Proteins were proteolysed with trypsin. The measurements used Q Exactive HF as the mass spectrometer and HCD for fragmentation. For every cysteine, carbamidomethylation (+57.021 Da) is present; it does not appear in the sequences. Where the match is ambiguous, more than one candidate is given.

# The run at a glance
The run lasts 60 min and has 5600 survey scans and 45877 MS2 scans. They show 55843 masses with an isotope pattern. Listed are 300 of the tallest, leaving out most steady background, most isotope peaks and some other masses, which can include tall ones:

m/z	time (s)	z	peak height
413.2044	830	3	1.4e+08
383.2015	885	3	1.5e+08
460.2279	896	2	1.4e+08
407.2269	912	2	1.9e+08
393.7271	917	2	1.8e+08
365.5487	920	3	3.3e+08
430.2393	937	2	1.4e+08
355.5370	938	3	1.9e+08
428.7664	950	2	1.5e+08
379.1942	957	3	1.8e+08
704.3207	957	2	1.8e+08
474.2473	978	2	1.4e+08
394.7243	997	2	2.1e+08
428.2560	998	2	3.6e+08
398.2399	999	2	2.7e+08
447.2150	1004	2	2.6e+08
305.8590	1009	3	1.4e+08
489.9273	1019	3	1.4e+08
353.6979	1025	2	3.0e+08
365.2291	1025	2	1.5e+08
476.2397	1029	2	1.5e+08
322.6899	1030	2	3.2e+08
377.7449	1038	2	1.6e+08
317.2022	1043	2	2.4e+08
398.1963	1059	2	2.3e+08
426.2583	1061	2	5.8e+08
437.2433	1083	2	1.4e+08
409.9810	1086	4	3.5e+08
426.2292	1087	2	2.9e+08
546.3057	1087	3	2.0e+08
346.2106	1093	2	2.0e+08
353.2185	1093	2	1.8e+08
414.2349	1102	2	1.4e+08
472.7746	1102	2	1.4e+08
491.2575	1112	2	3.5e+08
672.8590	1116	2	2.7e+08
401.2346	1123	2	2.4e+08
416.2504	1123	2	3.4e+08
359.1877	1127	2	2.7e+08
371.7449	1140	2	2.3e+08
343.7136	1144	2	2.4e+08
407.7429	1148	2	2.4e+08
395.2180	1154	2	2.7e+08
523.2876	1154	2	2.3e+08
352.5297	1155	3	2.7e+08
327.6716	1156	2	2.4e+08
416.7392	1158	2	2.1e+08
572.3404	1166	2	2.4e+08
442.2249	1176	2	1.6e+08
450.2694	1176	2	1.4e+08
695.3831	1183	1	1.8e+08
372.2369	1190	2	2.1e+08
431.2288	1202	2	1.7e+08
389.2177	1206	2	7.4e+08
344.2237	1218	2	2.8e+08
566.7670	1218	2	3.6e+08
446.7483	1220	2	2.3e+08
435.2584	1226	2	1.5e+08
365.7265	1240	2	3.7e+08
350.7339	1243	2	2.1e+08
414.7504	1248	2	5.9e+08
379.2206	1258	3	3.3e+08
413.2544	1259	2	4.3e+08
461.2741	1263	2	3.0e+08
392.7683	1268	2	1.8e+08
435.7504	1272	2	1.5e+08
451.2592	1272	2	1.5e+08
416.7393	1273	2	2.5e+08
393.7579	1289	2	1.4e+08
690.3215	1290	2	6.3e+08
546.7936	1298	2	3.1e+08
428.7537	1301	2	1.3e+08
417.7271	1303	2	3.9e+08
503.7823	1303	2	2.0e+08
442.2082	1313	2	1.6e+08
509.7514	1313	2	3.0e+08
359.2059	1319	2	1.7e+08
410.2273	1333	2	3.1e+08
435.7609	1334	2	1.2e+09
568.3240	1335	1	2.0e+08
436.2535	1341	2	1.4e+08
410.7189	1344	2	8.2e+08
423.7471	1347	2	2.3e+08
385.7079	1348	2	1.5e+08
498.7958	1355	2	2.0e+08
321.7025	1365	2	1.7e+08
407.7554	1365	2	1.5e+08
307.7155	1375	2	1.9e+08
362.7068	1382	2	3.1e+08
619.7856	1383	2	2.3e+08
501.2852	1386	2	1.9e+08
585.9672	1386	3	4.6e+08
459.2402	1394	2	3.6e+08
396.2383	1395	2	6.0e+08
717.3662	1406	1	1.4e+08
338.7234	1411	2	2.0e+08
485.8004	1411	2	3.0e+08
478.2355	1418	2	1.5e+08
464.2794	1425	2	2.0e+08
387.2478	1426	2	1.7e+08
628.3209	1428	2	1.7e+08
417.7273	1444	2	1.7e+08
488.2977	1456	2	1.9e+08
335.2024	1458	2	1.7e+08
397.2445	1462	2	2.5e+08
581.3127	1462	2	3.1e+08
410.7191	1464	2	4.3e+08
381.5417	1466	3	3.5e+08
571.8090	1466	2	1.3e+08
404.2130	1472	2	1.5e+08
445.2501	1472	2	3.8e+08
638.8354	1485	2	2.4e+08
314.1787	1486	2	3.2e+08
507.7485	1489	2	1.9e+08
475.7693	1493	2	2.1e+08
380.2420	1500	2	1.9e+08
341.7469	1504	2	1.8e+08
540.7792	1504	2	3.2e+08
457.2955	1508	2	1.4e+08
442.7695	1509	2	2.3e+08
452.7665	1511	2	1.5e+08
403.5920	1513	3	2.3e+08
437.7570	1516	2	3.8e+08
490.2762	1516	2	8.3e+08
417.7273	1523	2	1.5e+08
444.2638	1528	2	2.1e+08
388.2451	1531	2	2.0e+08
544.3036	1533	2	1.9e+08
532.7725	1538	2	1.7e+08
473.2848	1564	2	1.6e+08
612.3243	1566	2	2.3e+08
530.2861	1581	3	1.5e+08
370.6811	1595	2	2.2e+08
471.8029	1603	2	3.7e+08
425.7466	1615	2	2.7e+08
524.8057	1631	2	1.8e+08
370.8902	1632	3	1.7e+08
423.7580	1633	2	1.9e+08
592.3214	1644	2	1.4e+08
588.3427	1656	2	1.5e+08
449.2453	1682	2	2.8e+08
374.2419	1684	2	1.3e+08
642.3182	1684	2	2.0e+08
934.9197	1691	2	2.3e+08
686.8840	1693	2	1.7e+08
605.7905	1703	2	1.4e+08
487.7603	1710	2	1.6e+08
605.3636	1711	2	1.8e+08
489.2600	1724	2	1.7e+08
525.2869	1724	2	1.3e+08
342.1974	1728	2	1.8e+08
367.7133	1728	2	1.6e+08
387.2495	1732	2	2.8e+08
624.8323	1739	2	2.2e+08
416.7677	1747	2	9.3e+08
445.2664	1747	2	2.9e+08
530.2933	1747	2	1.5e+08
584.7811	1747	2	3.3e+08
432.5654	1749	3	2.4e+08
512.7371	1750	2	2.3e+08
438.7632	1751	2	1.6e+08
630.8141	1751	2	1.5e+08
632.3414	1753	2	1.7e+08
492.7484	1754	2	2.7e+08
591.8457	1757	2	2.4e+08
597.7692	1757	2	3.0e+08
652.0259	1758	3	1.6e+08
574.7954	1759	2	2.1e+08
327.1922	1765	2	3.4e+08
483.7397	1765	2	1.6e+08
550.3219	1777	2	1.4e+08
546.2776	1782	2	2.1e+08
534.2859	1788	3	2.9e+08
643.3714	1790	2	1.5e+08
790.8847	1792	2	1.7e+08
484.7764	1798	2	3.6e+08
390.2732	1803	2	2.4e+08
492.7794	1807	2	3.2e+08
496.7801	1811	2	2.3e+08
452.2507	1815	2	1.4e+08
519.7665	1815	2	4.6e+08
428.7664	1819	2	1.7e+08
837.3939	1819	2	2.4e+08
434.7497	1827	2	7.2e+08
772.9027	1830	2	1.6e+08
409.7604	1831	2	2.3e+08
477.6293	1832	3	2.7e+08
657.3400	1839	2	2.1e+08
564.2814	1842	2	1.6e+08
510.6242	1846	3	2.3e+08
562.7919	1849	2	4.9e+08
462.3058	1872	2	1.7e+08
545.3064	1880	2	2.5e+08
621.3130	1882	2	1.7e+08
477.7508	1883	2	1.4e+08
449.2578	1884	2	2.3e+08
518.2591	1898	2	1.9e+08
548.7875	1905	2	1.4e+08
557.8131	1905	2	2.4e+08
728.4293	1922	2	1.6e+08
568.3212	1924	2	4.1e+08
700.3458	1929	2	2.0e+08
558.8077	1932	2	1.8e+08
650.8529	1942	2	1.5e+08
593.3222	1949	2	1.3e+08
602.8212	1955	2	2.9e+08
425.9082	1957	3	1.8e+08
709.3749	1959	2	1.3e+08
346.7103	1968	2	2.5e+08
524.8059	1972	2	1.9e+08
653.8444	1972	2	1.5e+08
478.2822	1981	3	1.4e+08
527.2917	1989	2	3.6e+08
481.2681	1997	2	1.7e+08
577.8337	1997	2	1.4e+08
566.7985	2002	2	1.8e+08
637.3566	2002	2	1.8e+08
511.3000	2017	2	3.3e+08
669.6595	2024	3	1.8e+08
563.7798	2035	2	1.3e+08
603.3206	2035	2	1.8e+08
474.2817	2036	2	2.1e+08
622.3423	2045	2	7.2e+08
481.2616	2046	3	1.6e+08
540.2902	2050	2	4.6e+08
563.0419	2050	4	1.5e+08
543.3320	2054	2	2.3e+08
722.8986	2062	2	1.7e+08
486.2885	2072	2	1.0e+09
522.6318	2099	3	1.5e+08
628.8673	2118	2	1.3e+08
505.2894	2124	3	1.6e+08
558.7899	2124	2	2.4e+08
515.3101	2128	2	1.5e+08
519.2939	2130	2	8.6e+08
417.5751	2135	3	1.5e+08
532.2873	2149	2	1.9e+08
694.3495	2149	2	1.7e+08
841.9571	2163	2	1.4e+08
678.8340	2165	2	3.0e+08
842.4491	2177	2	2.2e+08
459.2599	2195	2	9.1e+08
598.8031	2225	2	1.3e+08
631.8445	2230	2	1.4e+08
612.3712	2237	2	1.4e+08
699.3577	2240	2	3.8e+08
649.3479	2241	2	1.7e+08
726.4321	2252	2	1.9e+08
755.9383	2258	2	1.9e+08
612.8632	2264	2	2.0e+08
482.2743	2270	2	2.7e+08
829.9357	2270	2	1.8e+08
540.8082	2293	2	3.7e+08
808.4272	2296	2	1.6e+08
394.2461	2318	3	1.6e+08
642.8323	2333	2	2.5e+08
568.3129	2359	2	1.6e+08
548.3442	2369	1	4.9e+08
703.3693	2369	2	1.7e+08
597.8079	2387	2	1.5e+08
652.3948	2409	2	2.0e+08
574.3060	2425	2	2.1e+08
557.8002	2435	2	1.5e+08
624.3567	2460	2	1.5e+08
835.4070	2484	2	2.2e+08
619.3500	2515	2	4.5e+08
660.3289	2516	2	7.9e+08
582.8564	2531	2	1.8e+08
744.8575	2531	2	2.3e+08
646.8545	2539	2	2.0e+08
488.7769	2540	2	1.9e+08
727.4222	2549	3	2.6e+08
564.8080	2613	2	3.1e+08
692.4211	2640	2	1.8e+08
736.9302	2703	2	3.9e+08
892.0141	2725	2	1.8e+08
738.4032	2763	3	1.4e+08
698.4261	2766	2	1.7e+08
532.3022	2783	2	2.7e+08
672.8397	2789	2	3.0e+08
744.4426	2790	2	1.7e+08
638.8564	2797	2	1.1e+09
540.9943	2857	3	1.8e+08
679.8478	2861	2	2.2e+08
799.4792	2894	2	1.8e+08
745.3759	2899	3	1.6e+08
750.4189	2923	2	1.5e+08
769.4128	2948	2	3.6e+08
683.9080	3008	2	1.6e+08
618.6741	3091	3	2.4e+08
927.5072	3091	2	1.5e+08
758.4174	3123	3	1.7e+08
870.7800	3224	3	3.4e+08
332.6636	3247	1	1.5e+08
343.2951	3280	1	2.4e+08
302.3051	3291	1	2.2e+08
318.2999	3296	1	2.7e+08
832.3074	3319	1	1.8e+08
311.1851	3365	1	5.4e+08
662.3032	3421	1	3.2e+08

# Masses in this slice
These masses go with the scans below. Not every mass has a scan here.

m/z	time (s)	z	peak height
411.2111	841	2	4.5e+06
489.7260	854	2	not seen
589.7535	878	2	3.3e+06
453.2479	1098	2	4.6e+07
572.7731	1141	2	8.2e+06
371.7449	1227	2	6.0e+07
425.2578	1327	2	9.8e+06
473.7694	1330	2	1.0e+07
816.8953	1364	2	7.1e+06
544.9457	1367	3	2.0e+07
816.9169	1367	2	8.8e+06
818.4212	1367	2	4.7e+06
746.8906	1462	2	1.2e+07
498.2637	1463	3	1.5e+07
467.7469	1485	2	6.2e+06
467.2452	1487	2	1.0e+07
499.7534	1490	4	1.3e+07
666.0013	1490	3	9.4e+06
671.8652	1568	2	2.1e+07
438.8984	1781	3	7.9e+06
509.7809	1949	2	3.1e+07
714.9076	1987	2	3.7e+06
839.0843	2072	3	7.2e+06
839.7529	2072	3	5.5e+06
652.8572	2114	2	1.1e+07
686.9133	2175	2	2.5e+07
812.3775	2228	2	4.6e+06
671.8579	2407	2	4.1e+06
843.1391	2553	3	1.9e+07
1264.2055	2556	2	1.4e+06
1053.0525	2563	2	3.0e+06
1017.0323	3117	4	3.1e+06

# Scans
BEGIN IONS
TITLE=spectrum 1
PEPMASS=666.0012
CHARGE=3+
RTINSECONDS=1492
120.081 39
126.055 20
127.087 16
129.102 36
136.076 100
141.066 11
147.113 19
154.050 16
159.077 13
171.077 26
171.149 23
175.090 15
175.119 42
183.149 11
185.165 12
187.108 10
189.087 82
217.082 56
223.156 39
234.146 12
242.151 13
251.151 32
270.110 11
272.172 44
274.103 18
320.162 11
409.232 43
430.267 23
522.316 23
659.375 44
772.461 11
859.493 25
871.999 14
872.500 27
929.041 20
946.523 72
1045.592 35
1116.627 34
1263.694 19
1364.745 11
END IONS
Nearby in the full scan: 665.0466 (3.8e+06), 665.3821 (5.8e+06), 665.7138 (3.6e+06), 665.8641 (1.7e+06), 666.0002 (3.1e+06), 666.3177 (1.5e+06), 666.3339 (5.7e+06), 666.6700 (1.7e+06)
Putative peptide: SEGTEQTFAVSSIHIHPR (99%)
Annotation: imm F at 120.081; int(GT-H2O) at 141.066; int(GT) at 159.077; y1 at 175.119; int(VS) at 187.108; a2 at 189.087; b2 at 217.082; int(IH-CO) at 223.156; int(IH) at 251.151; y2 at 272.172; b3 at 274.103; int(TFA) at 320.162; y3 at 409.232; y4 at 522.316; y5 at 659.375; y6 at 772.461; y7 at 859.493; y8 at 946.523; y9 at 1045.592; y10 at 1116.627; y11 at 1263.694; y12 at 1364.745

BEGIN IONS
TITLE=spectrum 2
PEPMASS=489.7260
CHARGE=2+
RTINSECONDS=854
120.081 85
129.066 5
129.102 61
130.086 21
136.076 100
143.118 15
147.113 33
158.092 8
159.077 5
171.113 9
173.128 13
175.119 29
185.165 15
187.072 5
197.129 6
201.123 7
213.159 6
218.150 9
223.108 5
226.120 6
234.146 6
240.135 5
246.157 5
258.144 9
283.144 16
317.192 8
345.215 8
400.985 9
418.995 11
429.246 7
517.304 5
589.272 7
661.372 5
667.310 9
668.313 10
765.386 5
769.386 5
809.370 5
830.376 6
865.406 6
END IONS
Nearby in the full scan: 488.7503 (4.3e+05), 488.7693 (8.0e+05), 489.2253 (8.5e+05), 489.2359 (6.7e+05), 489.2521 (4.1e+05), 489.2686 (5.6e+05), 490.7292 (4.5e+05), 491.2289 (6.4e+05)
Putative peptide: unknown

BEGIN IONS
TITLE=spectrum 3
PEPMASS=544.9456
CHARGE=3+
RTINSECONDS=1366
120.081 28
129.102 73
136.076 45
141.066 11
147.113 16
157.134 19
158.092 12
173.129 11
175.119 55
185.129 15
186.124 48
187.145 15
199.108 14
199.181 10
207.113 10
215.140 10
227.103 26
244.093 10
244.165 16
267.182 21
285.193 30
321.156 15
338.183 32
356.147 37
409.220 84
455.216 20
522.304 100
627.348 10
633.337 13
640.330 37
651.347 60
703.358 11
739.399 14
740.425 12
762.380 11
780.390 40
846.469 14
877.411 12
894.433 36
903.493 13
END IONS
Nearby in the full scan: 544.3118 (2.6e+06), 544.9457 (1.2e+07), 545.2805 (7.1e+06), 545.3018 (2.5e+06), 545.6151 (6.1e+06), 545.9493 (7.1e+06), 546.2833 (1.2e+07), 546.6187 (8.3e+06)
Putative peptide: GKVPEEVNEELAYR (99%)
Annotation: imm Y at 136.076; int(LA-CO) at 157.134; y1-NH3 at 158.092; y1 at 175.119; int(LA) at 185.129; b2 at 186.124; int(PE-CO) at 199.108; int(PE) at 227.103; int(NE) at 244.093; b3-H2O at 267.182; b3 at 285.193; y2-NH3 at 321.156; y2 at 338.183; int(PEE) at 356.147; y3 at 409.220; int(VPEE) at 455.216; y4 at 522.304; y5-H2O at 633.337; b6 at 640.330; y5 at 651.347; b7 at 739.399; y6-H2O at 762.380; y6 at 780.390; y7-NH3 at 877.411; y7 at 894.433

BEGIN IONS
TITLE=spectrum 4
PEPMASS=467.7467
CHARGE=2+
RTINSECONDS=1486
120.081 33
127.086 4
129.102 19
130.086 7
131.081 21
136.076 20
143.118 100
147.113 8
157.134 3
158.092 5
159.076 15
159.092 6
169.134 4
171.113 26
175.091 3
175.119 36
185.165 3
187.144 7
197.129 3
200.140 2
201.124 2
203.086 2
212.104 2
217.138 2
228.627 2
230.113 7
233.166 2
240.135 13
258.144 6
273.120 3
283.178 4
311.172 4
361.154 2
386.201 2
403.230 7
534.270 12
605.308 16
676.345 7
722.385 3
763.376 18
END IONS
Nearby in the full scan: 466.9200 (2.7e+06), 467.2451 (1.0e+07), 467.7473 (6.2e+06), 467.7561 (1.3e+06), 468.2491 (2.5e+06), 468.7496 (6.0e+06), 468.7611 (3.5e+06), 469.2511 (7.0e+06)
Putative peptide: GLSAAMLDR via the M+1 peak (99%)
Annotation: int(SA-CO) at 131.081; a2 at 143.118; y1-NH3 at 158.092; int(SA) at 159.076; b2 at 171.113; int(AM-CO) at 175.091; y1 at 175.119; int(LS) at 201.124; int(AM) at 203.086; int(SAA-H2O) at 212.104; int(SAA) at 230.113; b3-H2O at 240.135; b3 at 258.144; y2-NH3 at 273.120; b4-H2O at 311.172; int(SAAM) at 361.154; y3-NH3 at 386.201; y3 at 403.230; y4 at 534.270; y5 at 605.308; y6 at 676.345; y7 at 763.376

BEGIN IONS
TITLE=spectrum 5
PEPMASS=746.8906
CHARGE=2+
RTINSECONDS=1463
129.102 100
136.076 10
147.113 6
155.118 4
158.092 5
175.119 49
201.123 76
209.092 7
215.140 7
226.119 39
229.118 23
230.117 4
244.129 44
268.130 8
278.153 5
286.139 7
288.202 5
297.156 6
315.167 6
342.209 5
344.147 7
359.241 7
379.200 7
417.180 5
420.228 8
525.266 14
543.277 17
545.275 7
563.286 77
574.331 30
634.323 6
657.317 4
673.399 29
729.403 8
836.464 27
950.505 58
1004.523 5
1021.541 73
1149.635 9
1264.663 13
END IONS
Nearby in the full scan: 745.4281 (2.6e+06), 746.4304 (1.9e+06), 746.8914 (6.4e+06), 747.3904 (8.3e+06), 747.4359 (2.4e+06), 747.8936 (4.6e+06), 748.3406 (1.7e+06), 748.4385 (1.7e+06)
Putative peptide: DIDKANYVSQALR (99%)
Annotation: imm Y at 136.076; y1-NH3 at 158.092; y1 at 175.119; a2 at 201.123; b2 at 229.118; int(DK) at 244.129; y2 at 288.202; int(DKA) at 315.167; b3 at 344.147; y3 at 359.241; b5-H2O at 525.266; b5 at 543.277; y5 at 574.331; b6 at 657.317; y6 at 673.399; y7 at 836.464; y8 at 950.505; y9-NH3 at 1004.523; y9 at 1021.541; y10 at 1149.635; y11 at 1264.663

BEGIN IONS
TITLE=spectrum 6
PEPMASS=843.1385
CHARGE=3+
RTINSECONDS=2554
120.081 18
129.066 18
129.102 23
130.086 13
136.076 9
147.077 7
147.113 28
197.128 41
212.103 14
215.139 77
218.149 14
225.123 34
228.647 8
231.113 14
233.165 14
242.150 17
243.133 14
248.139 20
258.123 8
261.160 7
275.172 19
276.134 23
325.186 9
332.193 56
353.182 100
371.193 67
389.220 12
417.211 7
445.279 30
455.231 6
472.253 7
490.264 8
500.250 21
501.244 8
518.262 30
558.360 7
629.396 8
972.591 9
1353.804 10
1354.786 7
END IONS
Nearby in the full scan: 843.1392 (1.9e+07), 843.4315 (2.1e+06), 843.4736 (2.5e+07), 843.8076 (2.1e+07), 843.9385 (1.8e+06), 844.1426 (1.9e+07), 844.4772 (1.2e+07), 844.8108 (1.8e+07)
Putative peptide: EIQFIGTALSNPQRPFVAIIGGAK (99%)
Annotation: imm F at 120.081; int(GA) at 129.066; y1-H2O at 129.102; y1-NH3 at 130.086; y1 at 147.113; int(NP) at 212.103; a2 at 215.139; y2 at 218.149; b2-H2O at 225.123; int(FI-CO) at 233.165; int(IQ) at 242.150; b2 at 243.133; int(QF-CO) at 248.139; int(FI) at 261.160; y3 at 275.172; int(QF) at 276.134; y4 at 332.193; b3-H2O at 353.182; b3 at 371.193; int(IQF) at 389.220; y5 at 445.279; a4 at 490.264; b4-H2O at 500.250; b4 at 518.262; y6 at 558.360; y7 at 629.396; y10 at 972.591; y13 at 1353.804

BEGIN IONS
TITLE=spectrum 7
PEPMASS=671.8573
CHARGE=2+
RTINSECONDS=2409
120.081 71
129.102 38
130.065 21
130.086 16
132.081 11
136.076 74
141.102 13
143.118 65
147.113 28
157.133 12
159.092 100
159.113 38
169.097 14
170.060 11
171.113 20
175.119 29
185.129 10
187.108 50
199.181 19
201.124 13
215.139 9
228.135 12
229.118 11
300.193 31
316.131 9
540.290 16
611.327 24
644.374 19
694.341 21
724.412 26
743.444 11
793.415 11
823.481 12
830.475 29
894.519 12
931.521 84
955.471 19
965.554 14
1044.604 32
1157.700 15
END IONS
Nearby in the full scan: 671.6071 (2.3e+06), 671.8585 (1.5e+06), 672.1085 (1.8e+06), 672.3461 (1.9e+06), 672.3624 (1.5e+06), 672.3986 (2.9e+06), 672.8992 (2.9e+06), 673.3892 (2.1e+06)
Putative peptide: IDLAHVSVETMK (70%)
Annotation: y1-H2O at 129.102; y1-NH3 at 130.086; y1 at 147.113; a2 at 201.124; b2 at 229.118; y6 at 694.341; y7 at 793.415

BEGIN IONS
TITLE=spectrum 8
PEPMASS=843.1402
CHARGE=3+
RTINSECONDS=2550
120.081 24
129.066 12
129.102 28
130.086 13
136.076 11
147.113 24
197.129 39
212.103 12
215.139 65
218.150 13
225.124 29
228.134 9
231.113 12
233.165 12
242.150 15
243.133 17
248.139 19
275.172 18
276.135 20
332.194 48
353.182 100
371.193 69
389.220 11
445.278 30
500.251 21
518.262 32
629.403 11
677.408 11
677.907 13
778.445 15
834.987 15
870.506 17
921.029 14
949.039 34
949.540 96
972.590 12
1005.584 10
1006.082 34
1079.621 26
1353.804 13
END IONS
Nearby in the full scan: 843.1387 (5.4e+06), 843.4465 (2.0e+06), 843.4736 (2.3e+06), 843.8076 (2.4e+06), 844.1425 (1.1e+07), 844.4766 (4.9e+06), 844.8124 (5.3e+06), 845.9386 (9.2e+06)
Same precursor as scan 6 and at about the same time. Recurring here: scan 6's y1, y2, y3, y4, y5, y7, y10 and y13.
Putative peptide: EIQFIGTALSNPQRPFVAIIGGAK (99%)
Annotation: imm F at 120.081; int(GA) at 129.066; y1-H2O at 129.102; y1-NH3 at 130.086; y1 at 147.113; int(NP) at 212.103; a2 at 215.139; y2 at 218.150; b2-H2O at 225.124; int(IGG) at 228.134; int(IQ) at 242.150; b2 at 243.133; int(QF-CO) at 248.139; y3 at 275.172; int(QF) at 276.135; y4 at 332.194; b3-H2O at 353.182; b3 at 371.193; int(IQF) at 389.220; y5 at 445.278; b4-H2O at 500.251; b4 at 518.262; y7 at 629.403; y13++ at 677.408; y13++ M+1 at 677.907; y19++ at 949.039; y10 at 972.590; y20++ at 1005.584; y13 at 1353.804

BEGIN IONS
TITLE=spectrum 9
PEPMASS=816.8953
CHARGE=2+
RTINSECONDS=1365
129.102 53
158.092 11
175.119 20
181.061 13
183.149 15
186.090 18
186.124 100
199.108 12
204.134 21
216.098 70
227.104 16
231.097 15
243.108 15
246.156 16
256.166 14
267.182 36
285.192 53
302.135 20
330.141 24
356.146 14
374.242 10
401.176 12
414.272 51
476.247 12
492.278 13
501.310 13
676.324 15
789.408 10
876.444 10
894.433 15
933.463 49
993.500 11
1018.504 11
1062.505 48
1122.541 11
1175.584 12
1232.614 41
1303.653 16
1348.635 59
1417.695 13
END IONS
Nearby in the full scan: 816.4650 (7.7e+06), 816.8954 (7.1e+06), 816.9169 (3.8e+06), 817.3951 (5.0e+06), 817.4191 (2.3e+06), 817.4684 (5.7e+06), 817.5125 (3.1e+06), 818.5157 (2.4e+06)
Putative peptide: SQNAGLEGSLAETEAR (99%)
Annotation: y1-NH3 at 158.092; y1 at 175.119; b2 at 216.098; int(NAG) at 243.108; y2 at 246.156; int(AET) at 302.135; b3 at 330.141; b4 at 401.176; y4 at 476.247; y6 at 676.324; y7 at 789.408; y8 at 876.444; y9 at 933.463; y10 at 1062.505; y11 at 1175.584; y12 at 1232.614; y13 at 1303.653; y14 at 1417.695

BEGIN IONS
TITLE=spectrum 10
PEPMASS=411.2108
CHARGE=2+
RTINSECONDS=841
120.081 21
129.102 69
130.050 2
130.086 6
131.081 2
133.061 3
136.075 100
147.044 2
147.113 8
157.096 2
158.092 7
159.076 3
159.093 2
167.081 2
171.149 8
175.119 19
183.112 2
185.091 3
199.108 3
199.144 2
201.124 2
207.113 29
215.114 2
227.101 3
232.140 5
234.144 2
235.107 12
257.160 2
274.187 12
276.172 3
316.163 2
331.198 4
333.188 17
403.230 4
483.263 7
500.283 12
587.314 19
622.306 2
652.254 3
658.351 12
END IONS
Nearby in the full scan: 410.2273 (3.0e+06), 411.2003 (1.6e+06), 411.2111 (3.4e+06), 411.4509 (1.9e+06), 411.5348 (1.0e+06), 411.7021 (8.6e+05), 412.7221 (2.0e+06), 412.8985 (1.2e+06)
Putative peptide: YASPEVR (99%)
Annotation: int(AS-CO) at 131.081; imm Y at 136.075; int(SP-CO) at 157.096; y1-NH3 at 158.092; int(AS) at 159.076; int(SP-H2O) at 167.081; y1 at 175.119; int(SP) at 185.091; int(PE-CO) at 199.108; a2 at 207.113; int(PE) at 227.101; b2 at 235.107; y2-NH3 at 257.160; y2 at 274.187; y3 at 403.230; y4 at 500.283; y5 at 587.314; y6 at 658.351

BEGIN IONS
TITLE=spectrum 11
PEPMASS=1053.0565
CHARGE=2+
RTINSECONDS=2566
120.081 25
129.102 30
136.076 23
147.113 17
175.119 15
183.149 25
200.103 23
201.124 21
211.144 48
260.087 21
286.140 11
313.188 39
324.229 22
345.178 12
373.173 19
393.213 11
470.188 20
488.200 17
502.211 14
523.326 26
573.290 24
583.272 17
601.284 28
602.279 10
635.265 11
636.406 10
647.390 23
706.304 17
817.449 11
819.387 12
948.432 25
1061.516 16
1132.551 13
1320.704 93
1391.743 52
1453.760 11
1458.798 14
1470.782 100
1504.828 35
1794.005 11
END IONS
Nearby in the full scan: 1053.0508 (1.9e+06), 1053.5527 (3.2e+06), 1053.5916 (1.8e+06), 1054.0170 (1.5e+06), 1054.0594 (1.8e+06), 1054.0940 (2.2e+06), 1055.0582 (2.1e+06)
Putative peptide: EVSDGIIAPSYSAEALEILK (90%)
Annotation: y1-H2O at 129.102; imm Y at 136.076; y1 at 147.113; a2 at 201.124; int(SDG) at 260.087; int(DGI) at 286.140; int(SDGI) at 373.173; b5-H2O at 470.188; b5 at 488.200; a6 at 573.290; b6-H2O at 583.272; b6 at 601.284; int(PSYSAE) at 635.265; b11 at 1132.551; y12 at 1320.704; y13 at 1391.743; y14 at 1504.828

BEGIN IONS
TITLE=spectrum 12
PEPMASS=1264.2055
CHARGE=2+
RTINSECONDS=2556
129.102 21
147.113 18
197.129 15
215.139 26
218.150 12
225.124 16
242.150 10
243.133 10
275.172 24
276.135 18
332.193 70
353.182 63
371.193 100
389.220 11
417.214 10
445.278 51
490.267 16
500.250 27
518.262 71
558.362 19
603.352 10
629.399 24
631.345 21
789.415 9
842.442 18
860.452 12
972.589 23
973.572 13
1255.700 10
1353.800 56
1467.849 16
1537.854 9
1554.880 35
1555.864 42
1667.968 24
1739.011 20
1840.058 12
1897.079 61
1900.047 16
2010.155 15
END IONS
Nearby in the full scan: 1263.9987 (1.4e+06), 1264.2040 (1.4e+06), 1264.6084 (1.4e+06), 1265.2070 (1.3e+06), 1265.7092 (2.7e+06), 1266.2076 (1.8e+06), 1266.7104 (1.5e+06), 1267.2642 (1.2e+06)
Same neutral mass as scan 8, at another charge and at about the same time. Shared peaks include scan 8's y1, y2, y3, y4, y5, y7, y10 and y13.
Putative peptide: EIQFIGTALSNPQRPFVAIIGGAK (99%)
Annotation: y1-H2O at 129.102; y1 at 147.113; a2 at 215.139; y2 at 218.150; b2-H2O at 225.124; int(IQ) at 242.150; b2 at 243.133; y3 at 275.172; int(QF) at 276.135; y4 at 332.193; b3-H2O at 353.182; b3 at 371.193; int(IQF) at 389.220; y5 at 445.278; a4 at 490.267; b4-H2O at 500.250; b4 at 518.262; y6 at 558.362; a5 at 603.352; y7 at 629.399; b5 at 631.345; b7 at 789.415; b8-H2O at 842.442; b8 at 860.452; y10 at 972.589; prec-NH3++ at 1255.700; y13 at 1353.800; y14 at 1467.849; y15-NH3 at 1537.854; y15 at 1554.880; y16 at 1667.968; y17 at 1739.011; y18 at 1840.058; y19 at 1897.079; y20 at 2010.155

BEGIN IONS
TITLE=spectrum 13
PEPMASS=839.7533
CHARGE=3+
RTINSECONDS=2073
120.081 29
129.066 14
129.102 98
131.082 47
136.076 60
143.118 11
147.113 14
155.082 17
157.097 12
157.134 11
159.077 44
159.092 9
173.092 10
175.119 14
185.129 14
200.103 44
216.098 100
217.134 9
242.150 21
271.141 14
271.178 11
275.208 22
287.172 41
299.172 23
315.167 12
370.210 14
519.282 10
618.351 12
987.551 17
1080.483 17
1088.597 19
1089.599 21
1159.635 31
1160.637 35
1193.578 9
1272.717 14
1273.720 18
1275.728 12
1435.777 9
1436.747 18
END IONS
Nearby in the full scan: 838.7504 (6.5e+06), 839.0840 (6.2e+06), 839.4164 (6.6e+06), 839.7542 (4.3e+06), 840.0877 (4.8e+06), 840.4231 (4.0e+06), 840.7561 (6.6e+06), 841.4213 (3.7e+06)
Putative peptide: SAGVGSGFTDEAYIATGAQIVEDKK via the M+3 peak (99%)
Annotation: imm F at 120.081; int(AG) at 129.066; y1-H2O at 129.102; a2 at 131.082; imm Y at 136.076; y1 at 147.113; int(AT-H2O) at 155.082; int(GV) at 157.097; int(IA-CO) at 157.134; b2 at 159.077; int(AT) at 173.092; int(IA) at 185.129; int(AQ) at 200.103; b3 at 216.098; int(QI) at 242.150; y2 at 275.208; a4 at 287.172; b4 at 315.167; int(GAQI) at 370.210; y4 at 519.282; y5 at 618.351; y9 at 987.551; y10 at 1088.597; y10 M+1 at 1089.599; y11 at 1159.635; y11 M+1 at 1160.637; y12 at 1272.717; y12 M+1 at 1273.720; y13 at 1435.777

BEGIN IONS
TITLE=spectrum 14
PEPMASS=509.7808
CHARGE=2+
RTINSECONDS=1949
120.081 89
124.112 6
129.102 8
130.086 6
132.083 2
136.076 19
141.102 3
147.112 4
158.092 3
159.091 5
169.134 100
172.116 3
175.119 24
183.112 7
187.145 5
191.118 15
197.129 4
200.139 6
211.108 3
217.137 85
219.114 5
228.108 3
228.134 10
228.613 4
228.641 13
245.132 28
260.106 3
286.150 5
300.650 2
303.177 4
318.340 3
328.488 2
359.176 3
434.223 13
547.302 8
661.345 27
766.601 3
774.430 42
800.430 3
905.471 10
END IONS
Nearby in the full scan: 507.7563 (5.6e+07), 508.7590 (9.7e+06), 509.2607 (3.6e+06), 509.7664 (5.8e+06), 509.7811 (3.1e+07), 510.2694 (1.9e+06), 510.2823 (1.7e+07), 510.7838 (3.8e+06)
Putative peptide: LMLNIMQR (99%)
Annotation: y1-NH3 at 158.092; y1 at 175.119; int(LN-CO) at 200.139; a2 at 217.137; int(LN) at 228.134; b2 at 245.132; int(MQ) at 260.106; y2-NH3 at 286.150; y2 at 303.177; int(MLN) at 359.176; y3 at 434.223; y4 at 547.302; y5 at 661.345; y6 at 774.430; y7 at 905.471

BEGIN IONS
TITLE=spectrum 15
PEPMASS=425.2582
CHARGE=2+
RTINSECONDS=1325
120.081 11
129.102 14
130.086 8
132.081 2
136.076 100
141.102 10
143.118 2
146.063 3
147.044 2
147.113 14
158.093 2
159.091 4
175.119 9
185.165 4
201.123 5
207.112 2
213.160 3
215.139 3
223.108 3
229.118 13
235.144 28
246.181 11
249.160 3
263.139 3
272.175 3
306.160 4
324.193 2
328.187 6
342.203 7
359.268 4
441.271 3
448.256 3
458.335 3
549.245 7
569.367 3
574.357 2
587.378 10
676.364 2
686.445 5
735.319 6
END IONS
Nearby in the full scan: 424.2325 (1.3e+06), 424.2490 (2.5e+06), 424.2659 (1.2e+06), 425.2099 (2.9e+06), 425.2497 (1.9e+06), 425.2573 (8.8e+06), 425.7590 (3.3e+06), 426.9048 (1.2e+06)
Putative peptide: YLDVVLK (50%) or YLDVVIK (50%)
Leucine and isoleucine cannot be told apart here.
Annotation for the first candidate: y1-H2O at 129.102; y1-NH3 at 130.086; imm Y at 136.076; y1 at 147.113; int(VL-CO) at 185.165; int(LD-CO) at 201.123; int(VL) at 213.160; int(LD) at 229.118; a2 at 249.160; int(LDV) at 328.187; y3 at 359.268; y4 at 458.335; y6 at 686.445

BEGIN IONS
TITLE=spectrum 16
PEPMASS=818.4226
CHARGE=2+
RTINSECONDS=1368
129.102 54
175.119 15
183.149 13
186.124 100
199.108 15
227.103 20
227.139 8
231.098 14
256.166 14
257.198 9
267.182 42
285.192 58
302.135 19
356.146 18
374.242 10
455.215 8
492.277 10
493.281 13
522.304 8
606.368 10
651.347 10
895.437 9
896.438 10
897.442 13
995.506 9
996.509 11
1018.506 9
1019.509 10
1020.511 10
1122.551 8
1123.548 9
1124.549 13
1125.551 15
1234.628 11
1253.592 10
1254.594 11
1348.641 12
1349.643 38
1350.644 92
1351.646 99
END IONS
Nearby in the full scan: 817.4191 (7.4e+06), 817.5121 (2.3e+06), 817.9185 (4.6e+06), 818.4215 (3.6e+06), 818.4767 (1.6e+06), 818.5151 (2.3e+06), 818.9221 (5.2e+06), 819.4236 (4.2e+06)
Putative peptide: GKVPEEVNEELAYR via the M+3 peak (85%)
Annotation: y1 at 175.119; b2 at 186.124; a3 at 257.198; b3-H2O at 267.182; b3 at 285.192; int(PEE) at 356.146; int(VPEE) at 455.215; b5-H2O at 493.281; y4 at 522.304; y5 at 651.347; y9 at 1122.551; y9 M+1 at 1123.548; y9 M+2 at 1124.549; y9 M+3 at 1125.551; y11 at 1348.641; y11 M+1 at 1349.643; y11 M+2 at 1350.644; y11 M+3 at 1351.646

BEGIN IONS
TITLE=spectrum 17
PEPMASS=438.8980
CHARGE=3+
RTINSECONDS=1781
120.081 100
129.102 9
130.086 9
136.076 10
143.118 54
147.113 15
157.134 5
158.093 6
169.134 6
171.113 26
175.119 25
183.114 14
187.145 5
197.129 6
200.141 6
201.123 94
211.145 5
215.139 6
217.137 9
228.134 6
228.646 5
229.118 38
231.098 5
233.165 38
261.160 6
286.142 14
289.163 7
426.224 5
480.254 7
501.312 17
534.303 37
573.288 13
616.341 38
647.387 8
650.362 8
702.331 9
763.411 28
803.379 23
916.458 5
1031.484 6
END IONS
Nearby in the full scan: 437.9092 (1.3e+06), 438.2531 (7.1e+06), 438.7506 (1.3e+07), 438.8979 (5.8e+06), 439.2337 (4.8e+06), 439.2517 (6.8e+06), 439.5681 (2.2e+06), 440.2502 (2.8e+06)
Putative peptide: no confident match

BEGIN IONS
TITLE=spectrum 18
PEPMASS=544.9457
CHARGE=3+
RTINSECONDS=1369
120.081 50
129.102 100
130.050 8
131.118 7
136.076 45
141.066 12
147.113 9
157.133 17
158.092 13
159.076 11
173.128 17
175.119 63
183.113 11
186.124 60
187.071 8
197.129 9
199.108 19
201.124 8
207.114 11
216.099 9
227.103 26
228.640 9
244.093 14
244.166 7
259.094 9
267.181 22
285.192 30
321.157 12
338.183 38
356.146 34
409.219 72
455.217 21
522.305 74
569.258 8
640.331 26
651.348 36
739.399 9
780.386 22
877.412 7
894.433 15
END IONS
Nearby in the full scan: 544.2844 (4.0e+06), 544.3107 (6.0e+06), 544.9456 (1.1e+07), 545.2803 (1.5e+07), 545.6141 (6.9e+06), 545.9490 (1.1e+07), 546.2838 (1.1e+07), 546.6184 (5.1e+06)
The same precursor as scan 3 and at about the same time. The peaks in common include that scan's b7, y1, y2, y3, y4, y5, y6 and y7.
Putative peptide: GKVPEEVNEELAYR (99%)
Annotation: imm Y at 136.076; y1-NH3 at 158.092; y1 at 175.119; b4-NH3++ at 183.113; b2 at 186.124; int(VP) at 197.129; int(PE-CO) at 199.108; int(NE-CO) at 216.099; int(PE) at 227.103; int(NE) at 244.093; int(EE) at 259.094; b3-H2O at 267.181; b3 at 285.192; y2-NH3 at 321.157; y2 at 338.183; int(PEE) at 356.146; y3 at 409.219; int(VPEE) at 455.217; y4 at 522.305; int(PEEVN) at 569.258; b6 at 640.331; y5 at 651.348; b7 at 739.399; y6 at 780.386; y7-NH3 at 877.412; y7 at 894.433

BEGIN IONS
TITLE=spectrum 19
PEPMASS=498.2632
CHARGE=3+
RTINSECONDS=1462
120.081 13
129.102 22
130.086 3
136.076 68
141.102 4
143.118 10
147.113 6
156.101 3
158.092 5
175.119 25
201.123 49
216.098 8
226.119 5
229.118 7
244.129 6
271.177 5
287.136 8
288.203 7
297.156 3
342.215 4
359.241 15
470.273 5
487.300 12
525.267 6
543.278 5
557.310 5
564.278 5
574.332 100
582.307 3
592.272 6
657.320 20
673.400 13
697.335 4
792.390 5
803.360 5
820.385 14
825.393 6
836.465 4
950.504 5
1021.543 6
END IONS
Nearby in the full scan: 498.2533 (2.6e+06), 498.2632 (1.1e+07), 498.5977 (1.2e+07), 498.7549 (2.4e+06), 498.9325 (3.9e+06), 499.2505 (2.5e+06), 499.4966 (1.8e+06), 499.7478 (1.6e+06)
Same neutral mass as scan 5, in a different charge state and at about the same time. Recurring here: that scan's y1, y2, y3, y5, y6, y7, y8 and y9.
Putative peptide: DIDKANYVSQALR (99%)
Annotation: imm Y at 136.076; y1-NH3 at 158.092; y1 at 175.119; a2 at 201.123; int(SQ) at 216.098; b2 at 229.118; int(DK) at 244.129; y2-NH3 at 271.177; int(SQA) at 287.136; y2 at 288.203; y3-NH3 at 342.215; y3 at 359.241; y4-NH3 at 470.273; y4 at 487.300; b5-H2O at 525.267; b5 at 543.278; y5-NH3 at 557.310; y5 at 574.332; b6 at 657.320; y6 at 673.400; a7 at 792.390; b7-NH3 at 803.360; b7 at 820.385; y7 at 836.465; y8 at 950.504; y9 at 1021.543

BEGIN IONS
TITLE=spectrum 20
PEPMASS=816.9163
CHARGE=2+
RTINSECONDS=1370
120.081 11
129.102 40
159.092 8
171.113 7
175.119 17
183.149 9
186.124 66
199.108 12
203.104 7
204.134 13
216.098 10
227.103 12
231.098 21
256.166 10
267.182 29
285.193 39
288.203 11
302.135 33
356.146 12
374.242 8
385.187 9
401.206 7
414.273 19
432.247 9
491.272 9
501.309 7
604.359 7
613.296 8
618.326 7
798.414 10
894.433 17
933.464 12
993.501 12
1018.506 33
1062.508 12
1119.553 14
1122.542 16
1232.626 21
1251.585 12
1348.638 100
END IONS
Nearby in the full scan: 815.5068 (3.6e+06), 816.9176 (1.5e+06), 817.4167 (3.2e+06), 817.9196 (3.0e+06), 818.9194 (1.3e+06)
Same neutral mass as scan 18, in a different charge state and at about the same time. Shared peaks include that scan's b2, b3, y1 and y7.
Putative peptide: GKVPEEVNEELAYR (99%)
Annotation: y1 at 175.119; b2 at 186.124; int(PE-CO) at 199.108; int(PE) at 227.103; b3-H2O at 267.182; b3 at 285.193; int(PEE) at 356.146; y7 at 894.433; y8 at 993.501; y9 at 1122.542; y10 at 1251.585; y11 at 1348.638

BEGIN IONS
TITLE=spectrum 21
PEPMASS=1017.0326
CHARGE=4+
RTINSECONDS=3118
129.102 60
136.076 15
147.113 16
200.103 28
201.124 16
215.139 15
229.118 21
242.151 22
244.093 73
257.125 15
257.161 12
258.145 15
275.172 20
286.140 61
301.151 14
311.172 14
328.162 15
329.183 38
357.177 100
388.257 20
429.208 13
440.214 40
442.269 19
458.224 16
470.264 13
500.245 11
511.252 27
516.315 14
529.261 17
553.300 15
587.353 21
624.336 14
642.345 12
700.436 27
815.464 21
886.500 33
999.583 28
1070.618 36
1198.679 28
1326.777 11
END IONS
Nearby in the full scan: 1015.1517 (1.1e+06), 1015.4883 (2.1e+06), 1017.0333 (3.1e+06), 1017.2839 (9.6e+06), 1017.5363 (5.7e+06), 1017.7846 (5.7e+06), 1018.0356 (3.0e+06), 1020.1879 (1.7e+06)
Putative peptide: none found

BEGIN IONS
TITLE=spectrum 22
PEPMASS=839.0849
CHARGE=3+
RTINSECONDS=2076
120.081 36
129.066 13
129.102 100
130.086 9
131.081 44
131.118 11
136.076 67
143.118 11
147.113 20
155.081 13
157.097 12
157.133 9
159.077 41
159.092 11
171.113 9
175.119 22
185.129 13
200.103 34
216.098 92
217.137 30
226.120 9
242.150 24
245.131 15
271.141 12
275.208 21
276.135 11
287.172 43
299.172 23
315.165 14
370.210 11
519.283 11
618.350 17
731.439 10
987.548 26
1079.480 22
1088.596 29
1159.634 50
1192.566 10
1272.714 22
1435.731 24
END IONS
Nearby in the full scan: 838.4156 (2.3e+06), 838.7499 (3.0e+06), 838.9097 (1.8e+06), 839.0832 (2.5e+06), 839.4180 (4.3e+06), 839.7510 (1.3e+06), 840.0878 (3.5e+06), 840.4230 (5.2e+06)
Putative peptide: SAGVGSGFTDEAYIATGAQIVEDKK via the M+1 peak (99%)
Annotation: imm F at 120.081; int(AG) at 129.066; y1-H2O at 129.102; y1-NH3 at 130.086; a2 at 131.081; imm Y at 136.076; y1 at 147.113; int(GV) at 157.097; int(IA-CO) at 157.133; b2 at 159.077; int(IA) at 185.129; int(AQ) at 200.103; b3 at 216.098; int(QI) at 242.150; y2 at 275.208; a4 at 287.172; b4 at 315.165; int(GAQI) at 370.210; y4 at 519.283; y5 at 618.350; y6 at 731.439; y9 at 987.548; y10 at 1088.596; y11 at 1159.634; y12 at 1272.714

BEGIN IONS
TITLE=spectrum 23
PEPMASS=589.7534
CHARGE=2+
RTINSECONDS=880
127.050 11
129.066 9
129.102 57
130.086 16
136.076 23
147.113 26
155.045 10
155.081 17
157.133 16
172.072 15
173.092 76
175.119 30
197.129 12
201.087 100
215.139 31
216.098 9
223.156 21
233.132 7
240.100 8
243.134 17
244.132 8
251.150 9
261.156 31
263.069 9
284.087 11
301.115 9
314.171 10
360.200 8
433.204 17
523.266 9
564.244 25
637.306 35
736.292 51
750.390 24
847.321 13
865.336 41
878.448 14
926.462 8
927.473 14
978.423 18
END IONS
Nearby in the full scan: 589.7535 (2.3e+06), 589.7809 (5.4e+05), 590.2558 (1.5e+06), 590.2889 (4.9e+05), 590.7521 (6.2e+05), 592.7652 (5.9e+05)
Putative peptide: AEIEGDMGDNK (99%)
Annotation: y1-H2O at 129.102; y1-NH3 at 130.086; y1 at 147.113; a2 at 173.092; b2 at 201.087; int(EI-CO) at 215.139; int(EI) at 243.134; y2-NH3 at 244.132; y2 at 261.156; b3 at 314.171; y4 at 433.204; y5 at 564.244; y7 at 736.292; y8-H2O at 847.321; y8 at 865.336; y9 at 978.423

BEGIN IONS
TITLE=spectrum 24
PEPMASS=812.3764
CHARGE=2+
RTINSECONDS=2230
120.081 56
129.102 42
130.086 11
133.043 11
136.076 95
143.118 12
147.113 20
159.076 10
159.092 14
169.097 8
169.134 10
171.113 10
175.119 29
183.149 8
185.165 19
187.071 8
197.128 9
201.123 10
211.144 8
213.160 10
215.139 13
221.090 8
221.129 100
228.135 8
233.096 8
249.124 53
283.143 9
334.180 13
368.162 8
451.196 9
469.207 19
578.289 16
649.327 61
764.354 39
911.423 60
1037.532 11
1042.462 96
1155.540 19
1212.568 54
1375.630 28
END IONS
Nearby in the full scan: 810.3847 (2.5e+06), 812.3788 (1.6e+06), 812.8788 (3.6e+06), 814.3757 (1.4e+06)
Putative peptide: TFYGIMFDAGSTGTR (99%)
Annotation: imm F at 120.081; imm Y at 136.076; int(GI-CO) at 143.118; int(TG) at 159.076; int(GI) at 171.113; y1 at 175.119; int(DA) at 187.071; int(YG) at 221.090; a2 at 221.129; b2 at 249.124; int(FYG) at 368.162; b4-H2O at 451.196; b4 at 469.207; y6 at 578.289; y7 at 649.327; y8 at 764.354; y9 at 911.423; y10 at 1042.462; y11 at 1155.540; y12 at 1212.568; y13 at 1375.630

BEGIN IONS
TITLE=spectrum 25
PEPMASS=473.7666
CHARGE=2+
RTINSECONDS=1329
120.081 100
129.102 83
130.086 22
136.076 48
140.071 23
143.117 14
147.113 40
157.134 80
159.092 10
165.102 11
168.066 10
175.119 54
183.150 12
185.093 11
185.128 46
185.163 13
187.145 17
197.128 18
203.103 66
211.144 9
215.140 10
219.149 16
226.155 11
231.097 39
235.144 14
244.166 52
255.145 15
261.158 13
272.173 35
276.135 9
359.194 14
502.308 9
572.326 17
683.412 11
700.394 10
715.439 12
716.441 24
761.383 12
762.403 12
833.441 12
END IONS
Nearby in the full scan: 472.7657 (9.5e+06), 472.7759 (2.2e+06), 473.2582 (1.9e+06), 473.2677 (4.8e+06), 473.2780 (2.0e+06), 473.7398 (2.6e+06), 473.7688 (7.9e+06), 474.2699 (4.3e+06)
Putative peptide: TETLNIPR via the M+3 peak (30%) or VTGTTATAPK (5%)
More than one peptide fits the precursor and some of the fragments.
Annotation for the first candidate: y1 at 175.119; a2 at 203.103; b2 at 231.097; y2-NH3 at 255.145; y2 at 272.173

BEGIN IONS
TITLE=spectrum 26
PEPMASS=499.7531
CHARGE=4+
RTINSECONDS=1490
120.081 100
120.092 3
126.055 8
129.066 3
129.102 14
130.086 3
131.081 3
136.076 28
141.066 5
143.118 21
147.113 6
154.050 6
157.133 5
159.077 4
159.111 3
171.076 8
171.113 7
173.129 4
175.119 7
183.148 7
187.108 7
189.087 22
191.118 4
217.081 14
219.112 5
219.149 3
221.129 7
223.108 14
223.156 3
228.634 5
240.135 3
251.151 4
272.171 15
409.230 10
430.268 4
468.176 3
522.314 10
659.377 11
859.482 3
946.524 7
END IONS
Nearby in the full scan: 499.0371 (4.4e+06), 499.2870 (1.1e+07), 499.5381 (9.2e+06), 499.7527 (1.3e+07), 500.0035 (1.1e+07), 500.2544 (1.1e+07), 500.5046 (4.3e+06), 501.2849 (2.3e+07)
The same neutral mass as scan 1, in a different charge state and at about the same time. Recurring here: that scan's b2, y1, y2, y3, y4, y5, y7 and y8.
Putative peptide: SEGTEQTFAVSSIHIHPR (90%)
Annotation: imm F at 120.081; int(GT-CO) at 131.081; int(GT-H2O) at 141.066; int(AV-CO) at 143.118; int(GT) at 159.077; int(VS-CO) at 159.111; int(AV) at 171.113; y1 at 175.119; int(VS) at 187.108; a2 at 189.087; int(FA-CO) at 191.118; b2 at 217.081; int(FA) at 219.112; int(IH-CO) at 223.156; int(IH) at 251.151; y2 at 272.171; y3 at 409.230; y4 at 522.314; y5 at 659.377; y7 at 859.482; y8 at 946.524

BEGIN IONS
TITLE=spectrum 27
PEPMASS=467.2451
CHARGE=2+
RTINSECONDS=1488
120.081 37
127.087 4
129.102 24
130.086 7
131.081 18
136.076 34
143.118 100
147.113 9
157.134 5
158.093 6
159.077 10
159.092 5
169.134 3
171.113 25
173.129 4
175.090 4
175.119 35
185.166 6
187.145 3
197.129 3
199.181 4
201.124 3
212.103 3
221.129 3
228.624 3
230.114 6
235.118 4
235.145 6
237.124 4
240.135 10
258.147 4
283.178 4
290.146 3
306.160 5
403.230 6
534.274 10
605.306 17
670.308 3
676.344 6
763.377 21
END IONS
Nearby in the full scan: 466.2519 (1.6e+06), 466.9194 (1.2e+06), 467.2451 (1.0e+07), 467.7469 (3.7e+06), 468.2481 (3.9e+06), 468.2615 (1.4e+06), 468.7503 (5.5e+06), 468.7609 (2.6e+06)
Putative peptide: GLSAAMLDR (99%)
Annotation: int(SA-CO) at 131.081; a2 at 143.118; y1-NH3 at 158.093; int(SA) at 159.077; b2 at 171.113; int(LS-CO) at 173.129; y1 at 175.119; int(LS) at 201.124; int(SAA-H2O) at 212.103; int(SAA) at 230.114; b3-H2O at 240.135; b3 at 258.147; y2 at 290.146; y3 at 403.230; y4 at 534.274; y5 at 605.306; y6 at 676.344; y7 at 763.377

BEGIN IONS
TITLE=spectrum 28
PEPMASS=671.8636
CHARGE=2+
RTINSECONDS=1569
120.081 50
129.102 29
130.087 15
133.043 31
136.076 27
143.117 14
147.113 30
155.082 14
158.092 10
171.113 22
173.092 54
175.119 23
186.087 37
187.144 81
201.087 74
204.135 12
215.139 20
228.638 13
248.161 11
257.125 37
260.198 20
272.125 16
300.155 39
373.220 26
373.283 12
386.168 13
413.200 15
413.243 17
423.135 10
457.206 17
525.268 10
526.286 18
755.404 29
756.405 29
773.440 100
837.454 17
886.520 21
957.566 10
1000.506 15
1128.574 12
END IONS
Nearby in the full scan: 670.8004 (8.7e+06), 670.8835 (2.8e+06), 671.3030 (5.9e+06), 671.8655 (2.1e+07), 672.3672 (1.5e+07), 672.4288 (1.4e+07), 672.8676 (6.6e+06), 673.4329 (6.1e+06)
Putative peptide: AEANALPSVEITK (99%)
Annotation: y1-H2O at 129.102; y1-NH3 at 130.087; y1 at 147.113; a2 at 173.092; b2 at 201.087; y2 at 248.161; int(ANA) at 257.125; b3 at 272.125; b4 at 386.168; b5 at 457.206; int(PSVEI) at 526.286; y7 at 773.440; y8 at 886.520; y9 at 957.566

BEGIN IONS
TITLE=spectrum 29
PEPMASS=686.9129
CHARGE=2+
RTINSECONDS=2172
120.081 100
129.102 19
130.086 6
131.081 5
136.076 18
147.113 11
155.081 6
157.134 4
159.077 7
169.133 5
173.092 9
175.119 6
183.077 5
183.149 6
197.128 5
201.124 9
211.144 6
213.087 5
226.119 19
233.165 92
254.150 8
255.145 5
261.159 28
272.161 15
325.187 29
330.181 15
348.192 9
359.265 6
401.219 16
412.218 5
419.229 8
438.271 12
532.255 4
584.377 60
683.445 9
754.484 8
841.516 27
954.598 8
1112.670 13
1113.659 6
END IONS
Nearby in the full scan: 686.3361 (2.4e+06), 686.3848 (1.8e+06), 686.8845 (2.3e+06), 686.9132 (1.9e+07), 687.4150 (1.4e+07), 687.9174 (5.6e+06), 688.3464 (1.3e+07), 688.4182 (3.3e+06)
Putative peptide: FISAISAVPQVIK (99%)
Annotation: imm F at 120.081; y1-H2O at 129.102; y1-NH3 at 130.086; int(SA-CO) at 131.081; y1 at 147.113; int(SA) at 159.077; int(VP-CO) at 169.133; int(VP) at 197.128; int(IS) at 201.124; int(PQ) at 226.119; a2 at 233.165; int(ISA-H2O) at 254.150; b2 at 261.159; int(ISA) at 272.161; int(VPQ) at 325.187; b3-H2O at 330.181; b3 at 348.192; y3 at 359.265; b4-H2O at 401.219; b4 at 419.229; int(PQVI) at 438.271; y5 at 584.377; y6 at 683.445; y7 at 754.484; y8 at 841.516; y9 at 954.598; y11 at 1112.670

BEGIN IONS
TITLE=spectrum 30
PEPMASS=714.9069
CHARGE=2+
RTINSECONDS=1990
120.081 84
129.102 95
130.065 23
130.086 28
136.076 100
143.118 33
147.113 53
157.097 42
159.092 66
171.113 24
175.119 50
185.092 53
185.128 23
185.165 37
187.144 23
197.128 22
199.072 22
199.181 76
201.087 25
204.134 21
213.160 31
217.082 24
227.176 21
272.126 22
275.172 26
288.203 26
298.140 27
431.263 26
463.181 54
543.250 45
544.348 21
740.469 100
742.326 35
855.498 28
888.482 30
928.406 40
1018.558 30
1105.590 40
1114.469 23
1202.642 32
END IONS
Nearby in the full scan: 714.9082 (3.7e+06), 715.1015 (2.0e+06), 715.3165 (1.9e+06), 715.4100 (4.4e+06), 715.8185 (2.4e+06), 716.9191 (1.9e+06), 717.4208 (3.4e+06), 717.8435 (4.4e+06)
Putative peptide: IIPSYDPVLGVAGK (99%)
Annotation: y1-H2O at 129.102; y1-NH3 at 130.086; imm Y at 136.076; y1 at 147.113; a2 at 199.181; y2 at 204.134; b2 at 227.176; y3 at 275.172; y5 at 431.263; int(PSYD) at 463.181; y6 at 544.348; y8 at 740.469; y9 at 855.498; y10 at 1018.558; y11 at 1105.590; y12 at 1202.642

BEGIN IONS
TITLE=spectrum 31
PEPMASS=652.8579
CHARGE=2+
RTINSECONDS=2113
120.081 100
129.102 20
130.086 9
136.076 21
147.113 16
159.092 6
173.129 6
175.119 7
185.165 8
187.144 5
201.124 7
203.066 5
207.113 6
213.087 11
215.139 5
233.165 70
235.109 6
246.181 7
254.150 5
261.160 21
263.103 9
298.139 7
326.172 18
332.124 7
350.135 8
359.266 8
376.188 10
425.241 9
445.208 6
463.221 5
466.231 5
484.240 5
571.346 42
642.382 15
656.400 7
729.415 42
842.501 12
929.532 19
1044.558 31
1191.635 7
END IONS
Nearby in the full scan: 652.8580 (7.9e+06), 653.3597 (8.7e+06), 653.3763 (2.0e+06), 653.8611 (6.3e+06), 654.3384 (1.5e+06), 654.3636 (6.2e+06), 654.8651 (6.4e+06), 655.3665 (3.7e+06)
Putative peptide: LFDSLSAPDLVK (99%)
Annotation: imm F at 120.081; y1-H2O at 129.102; y1-NH3 at 130.086; y1 at 147.113; int(SL-CO) at 173.129; int(SL) at 201.124; int(DS) at 203.066; int(PD) at 213.087; a2 at 233.165; int(FD-CO) at 235.109; y2 at 246.181; b2 at 261.160; int(FD) at 263.103; int(PDL) at 326.172; int(FDS-H2O) at 332.124; int(FDS) at 350.135; y3 at 359.266; b3 at 376.188; int(PDLV) at 425.241; b4-H2O at 445.208; b4 at 463.221; y5 at 571.346; y6 at 642.382; y7 at 729.415; y8 at 842.501; y9 at 929.532; y10 at 1044.558; y11 at 1191.635

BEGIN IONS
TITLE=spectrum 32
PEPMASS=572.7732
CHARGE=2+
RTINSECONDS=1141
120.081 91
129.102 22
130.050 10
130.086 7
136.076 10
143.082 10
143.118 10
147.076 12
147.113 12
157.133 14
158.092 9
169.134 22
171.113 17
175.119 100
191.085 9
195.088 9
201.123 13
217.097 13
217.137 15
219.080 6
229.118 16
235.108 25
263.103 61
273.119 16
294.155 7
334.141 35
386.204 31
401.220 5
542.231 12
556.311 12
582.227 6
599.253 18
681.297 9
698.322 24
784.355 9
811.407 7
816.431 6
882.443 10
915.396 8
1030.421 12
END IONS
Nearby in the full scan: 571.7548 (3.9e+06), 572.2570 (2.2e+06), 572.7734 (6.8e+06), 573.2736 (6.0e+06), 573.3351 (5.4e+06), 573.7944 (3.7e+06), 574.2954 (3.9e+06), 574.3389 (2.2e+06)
Putative peptide: FDAIVGHGSNQ (99%)
Annotation: imm F at 120.081; y1-NH3 at 130.050; y1 at 147.076; int(GH) at 195.088; a2 at 235.108; b2 at 263.103; int(VGH) at 294.155; b3 at 334.141; y5 at 542.231; y6-NH3 at 582.227; y6 at 599.253; y7-NH3 at 681.297; y7 at 698.322; y8 at 811.407; y9 at 882.443

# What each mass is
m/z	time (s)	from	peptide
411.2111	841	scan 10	YASPEVR
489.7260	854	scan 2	not assigned
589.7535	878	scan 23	AEIEGDMGDNK
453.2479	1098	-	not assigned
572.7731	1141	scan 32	FDAIVGHGSNQ
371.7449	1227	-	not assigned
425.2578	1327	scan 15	YLDVVLK (I or L uncertain)
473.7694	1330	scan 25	TETLNIPR via the M+3 peak (only a guess)
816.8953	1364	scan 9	SQNAGLEGSLAETEAR
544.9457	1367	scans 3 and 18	GKVPEEVNEELAYR
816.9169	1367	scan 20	GKVPEEVNEELAYR
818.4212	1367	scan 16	GKVPEEVNEELAYR via the M+3 peak
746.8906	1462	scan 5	DIDKANYVSQALR
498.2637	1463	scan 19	DIDKANYVSQALR
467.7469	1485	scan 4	GLSAAMLDR via the M+1 peak
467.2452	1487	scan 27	GLSAAMLDR
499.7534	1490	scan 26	SEGTEQTFAVSSIHIHPR
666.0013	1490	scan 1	SEGTEQTFAVSSIHIHPR
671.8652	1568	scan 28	AEANALPSVEITK
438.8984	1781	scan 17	not assigned
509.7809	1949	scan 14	LMLNIMQR
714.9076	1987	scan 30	IIPSYDPVLGVAGK
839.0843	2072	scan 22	SAGVGSGFTDEAYIATGAQIVEDKK via the M+1 peak
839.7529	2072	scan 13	SAGVGSGFTDEAYIATGAQIVEDKK via the M+3 peak
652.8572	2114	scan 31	LFDSLSAPDLVK
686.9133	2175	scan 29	FISAISAVPQVIK
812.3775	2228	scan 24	TFYGIMFDAGSTGTR
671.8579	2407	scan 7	IDLAHVSVETMK (uncertain)
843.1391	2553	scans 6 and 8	EIQFIGTALSNPQRPFVAIIGGAK
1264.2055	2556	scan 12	EIQFIGTALSNPQRPFVAIIGGAK
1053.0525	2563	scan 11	EVSDGIIAPSYSAEALEILK
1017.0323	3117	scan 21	not assigned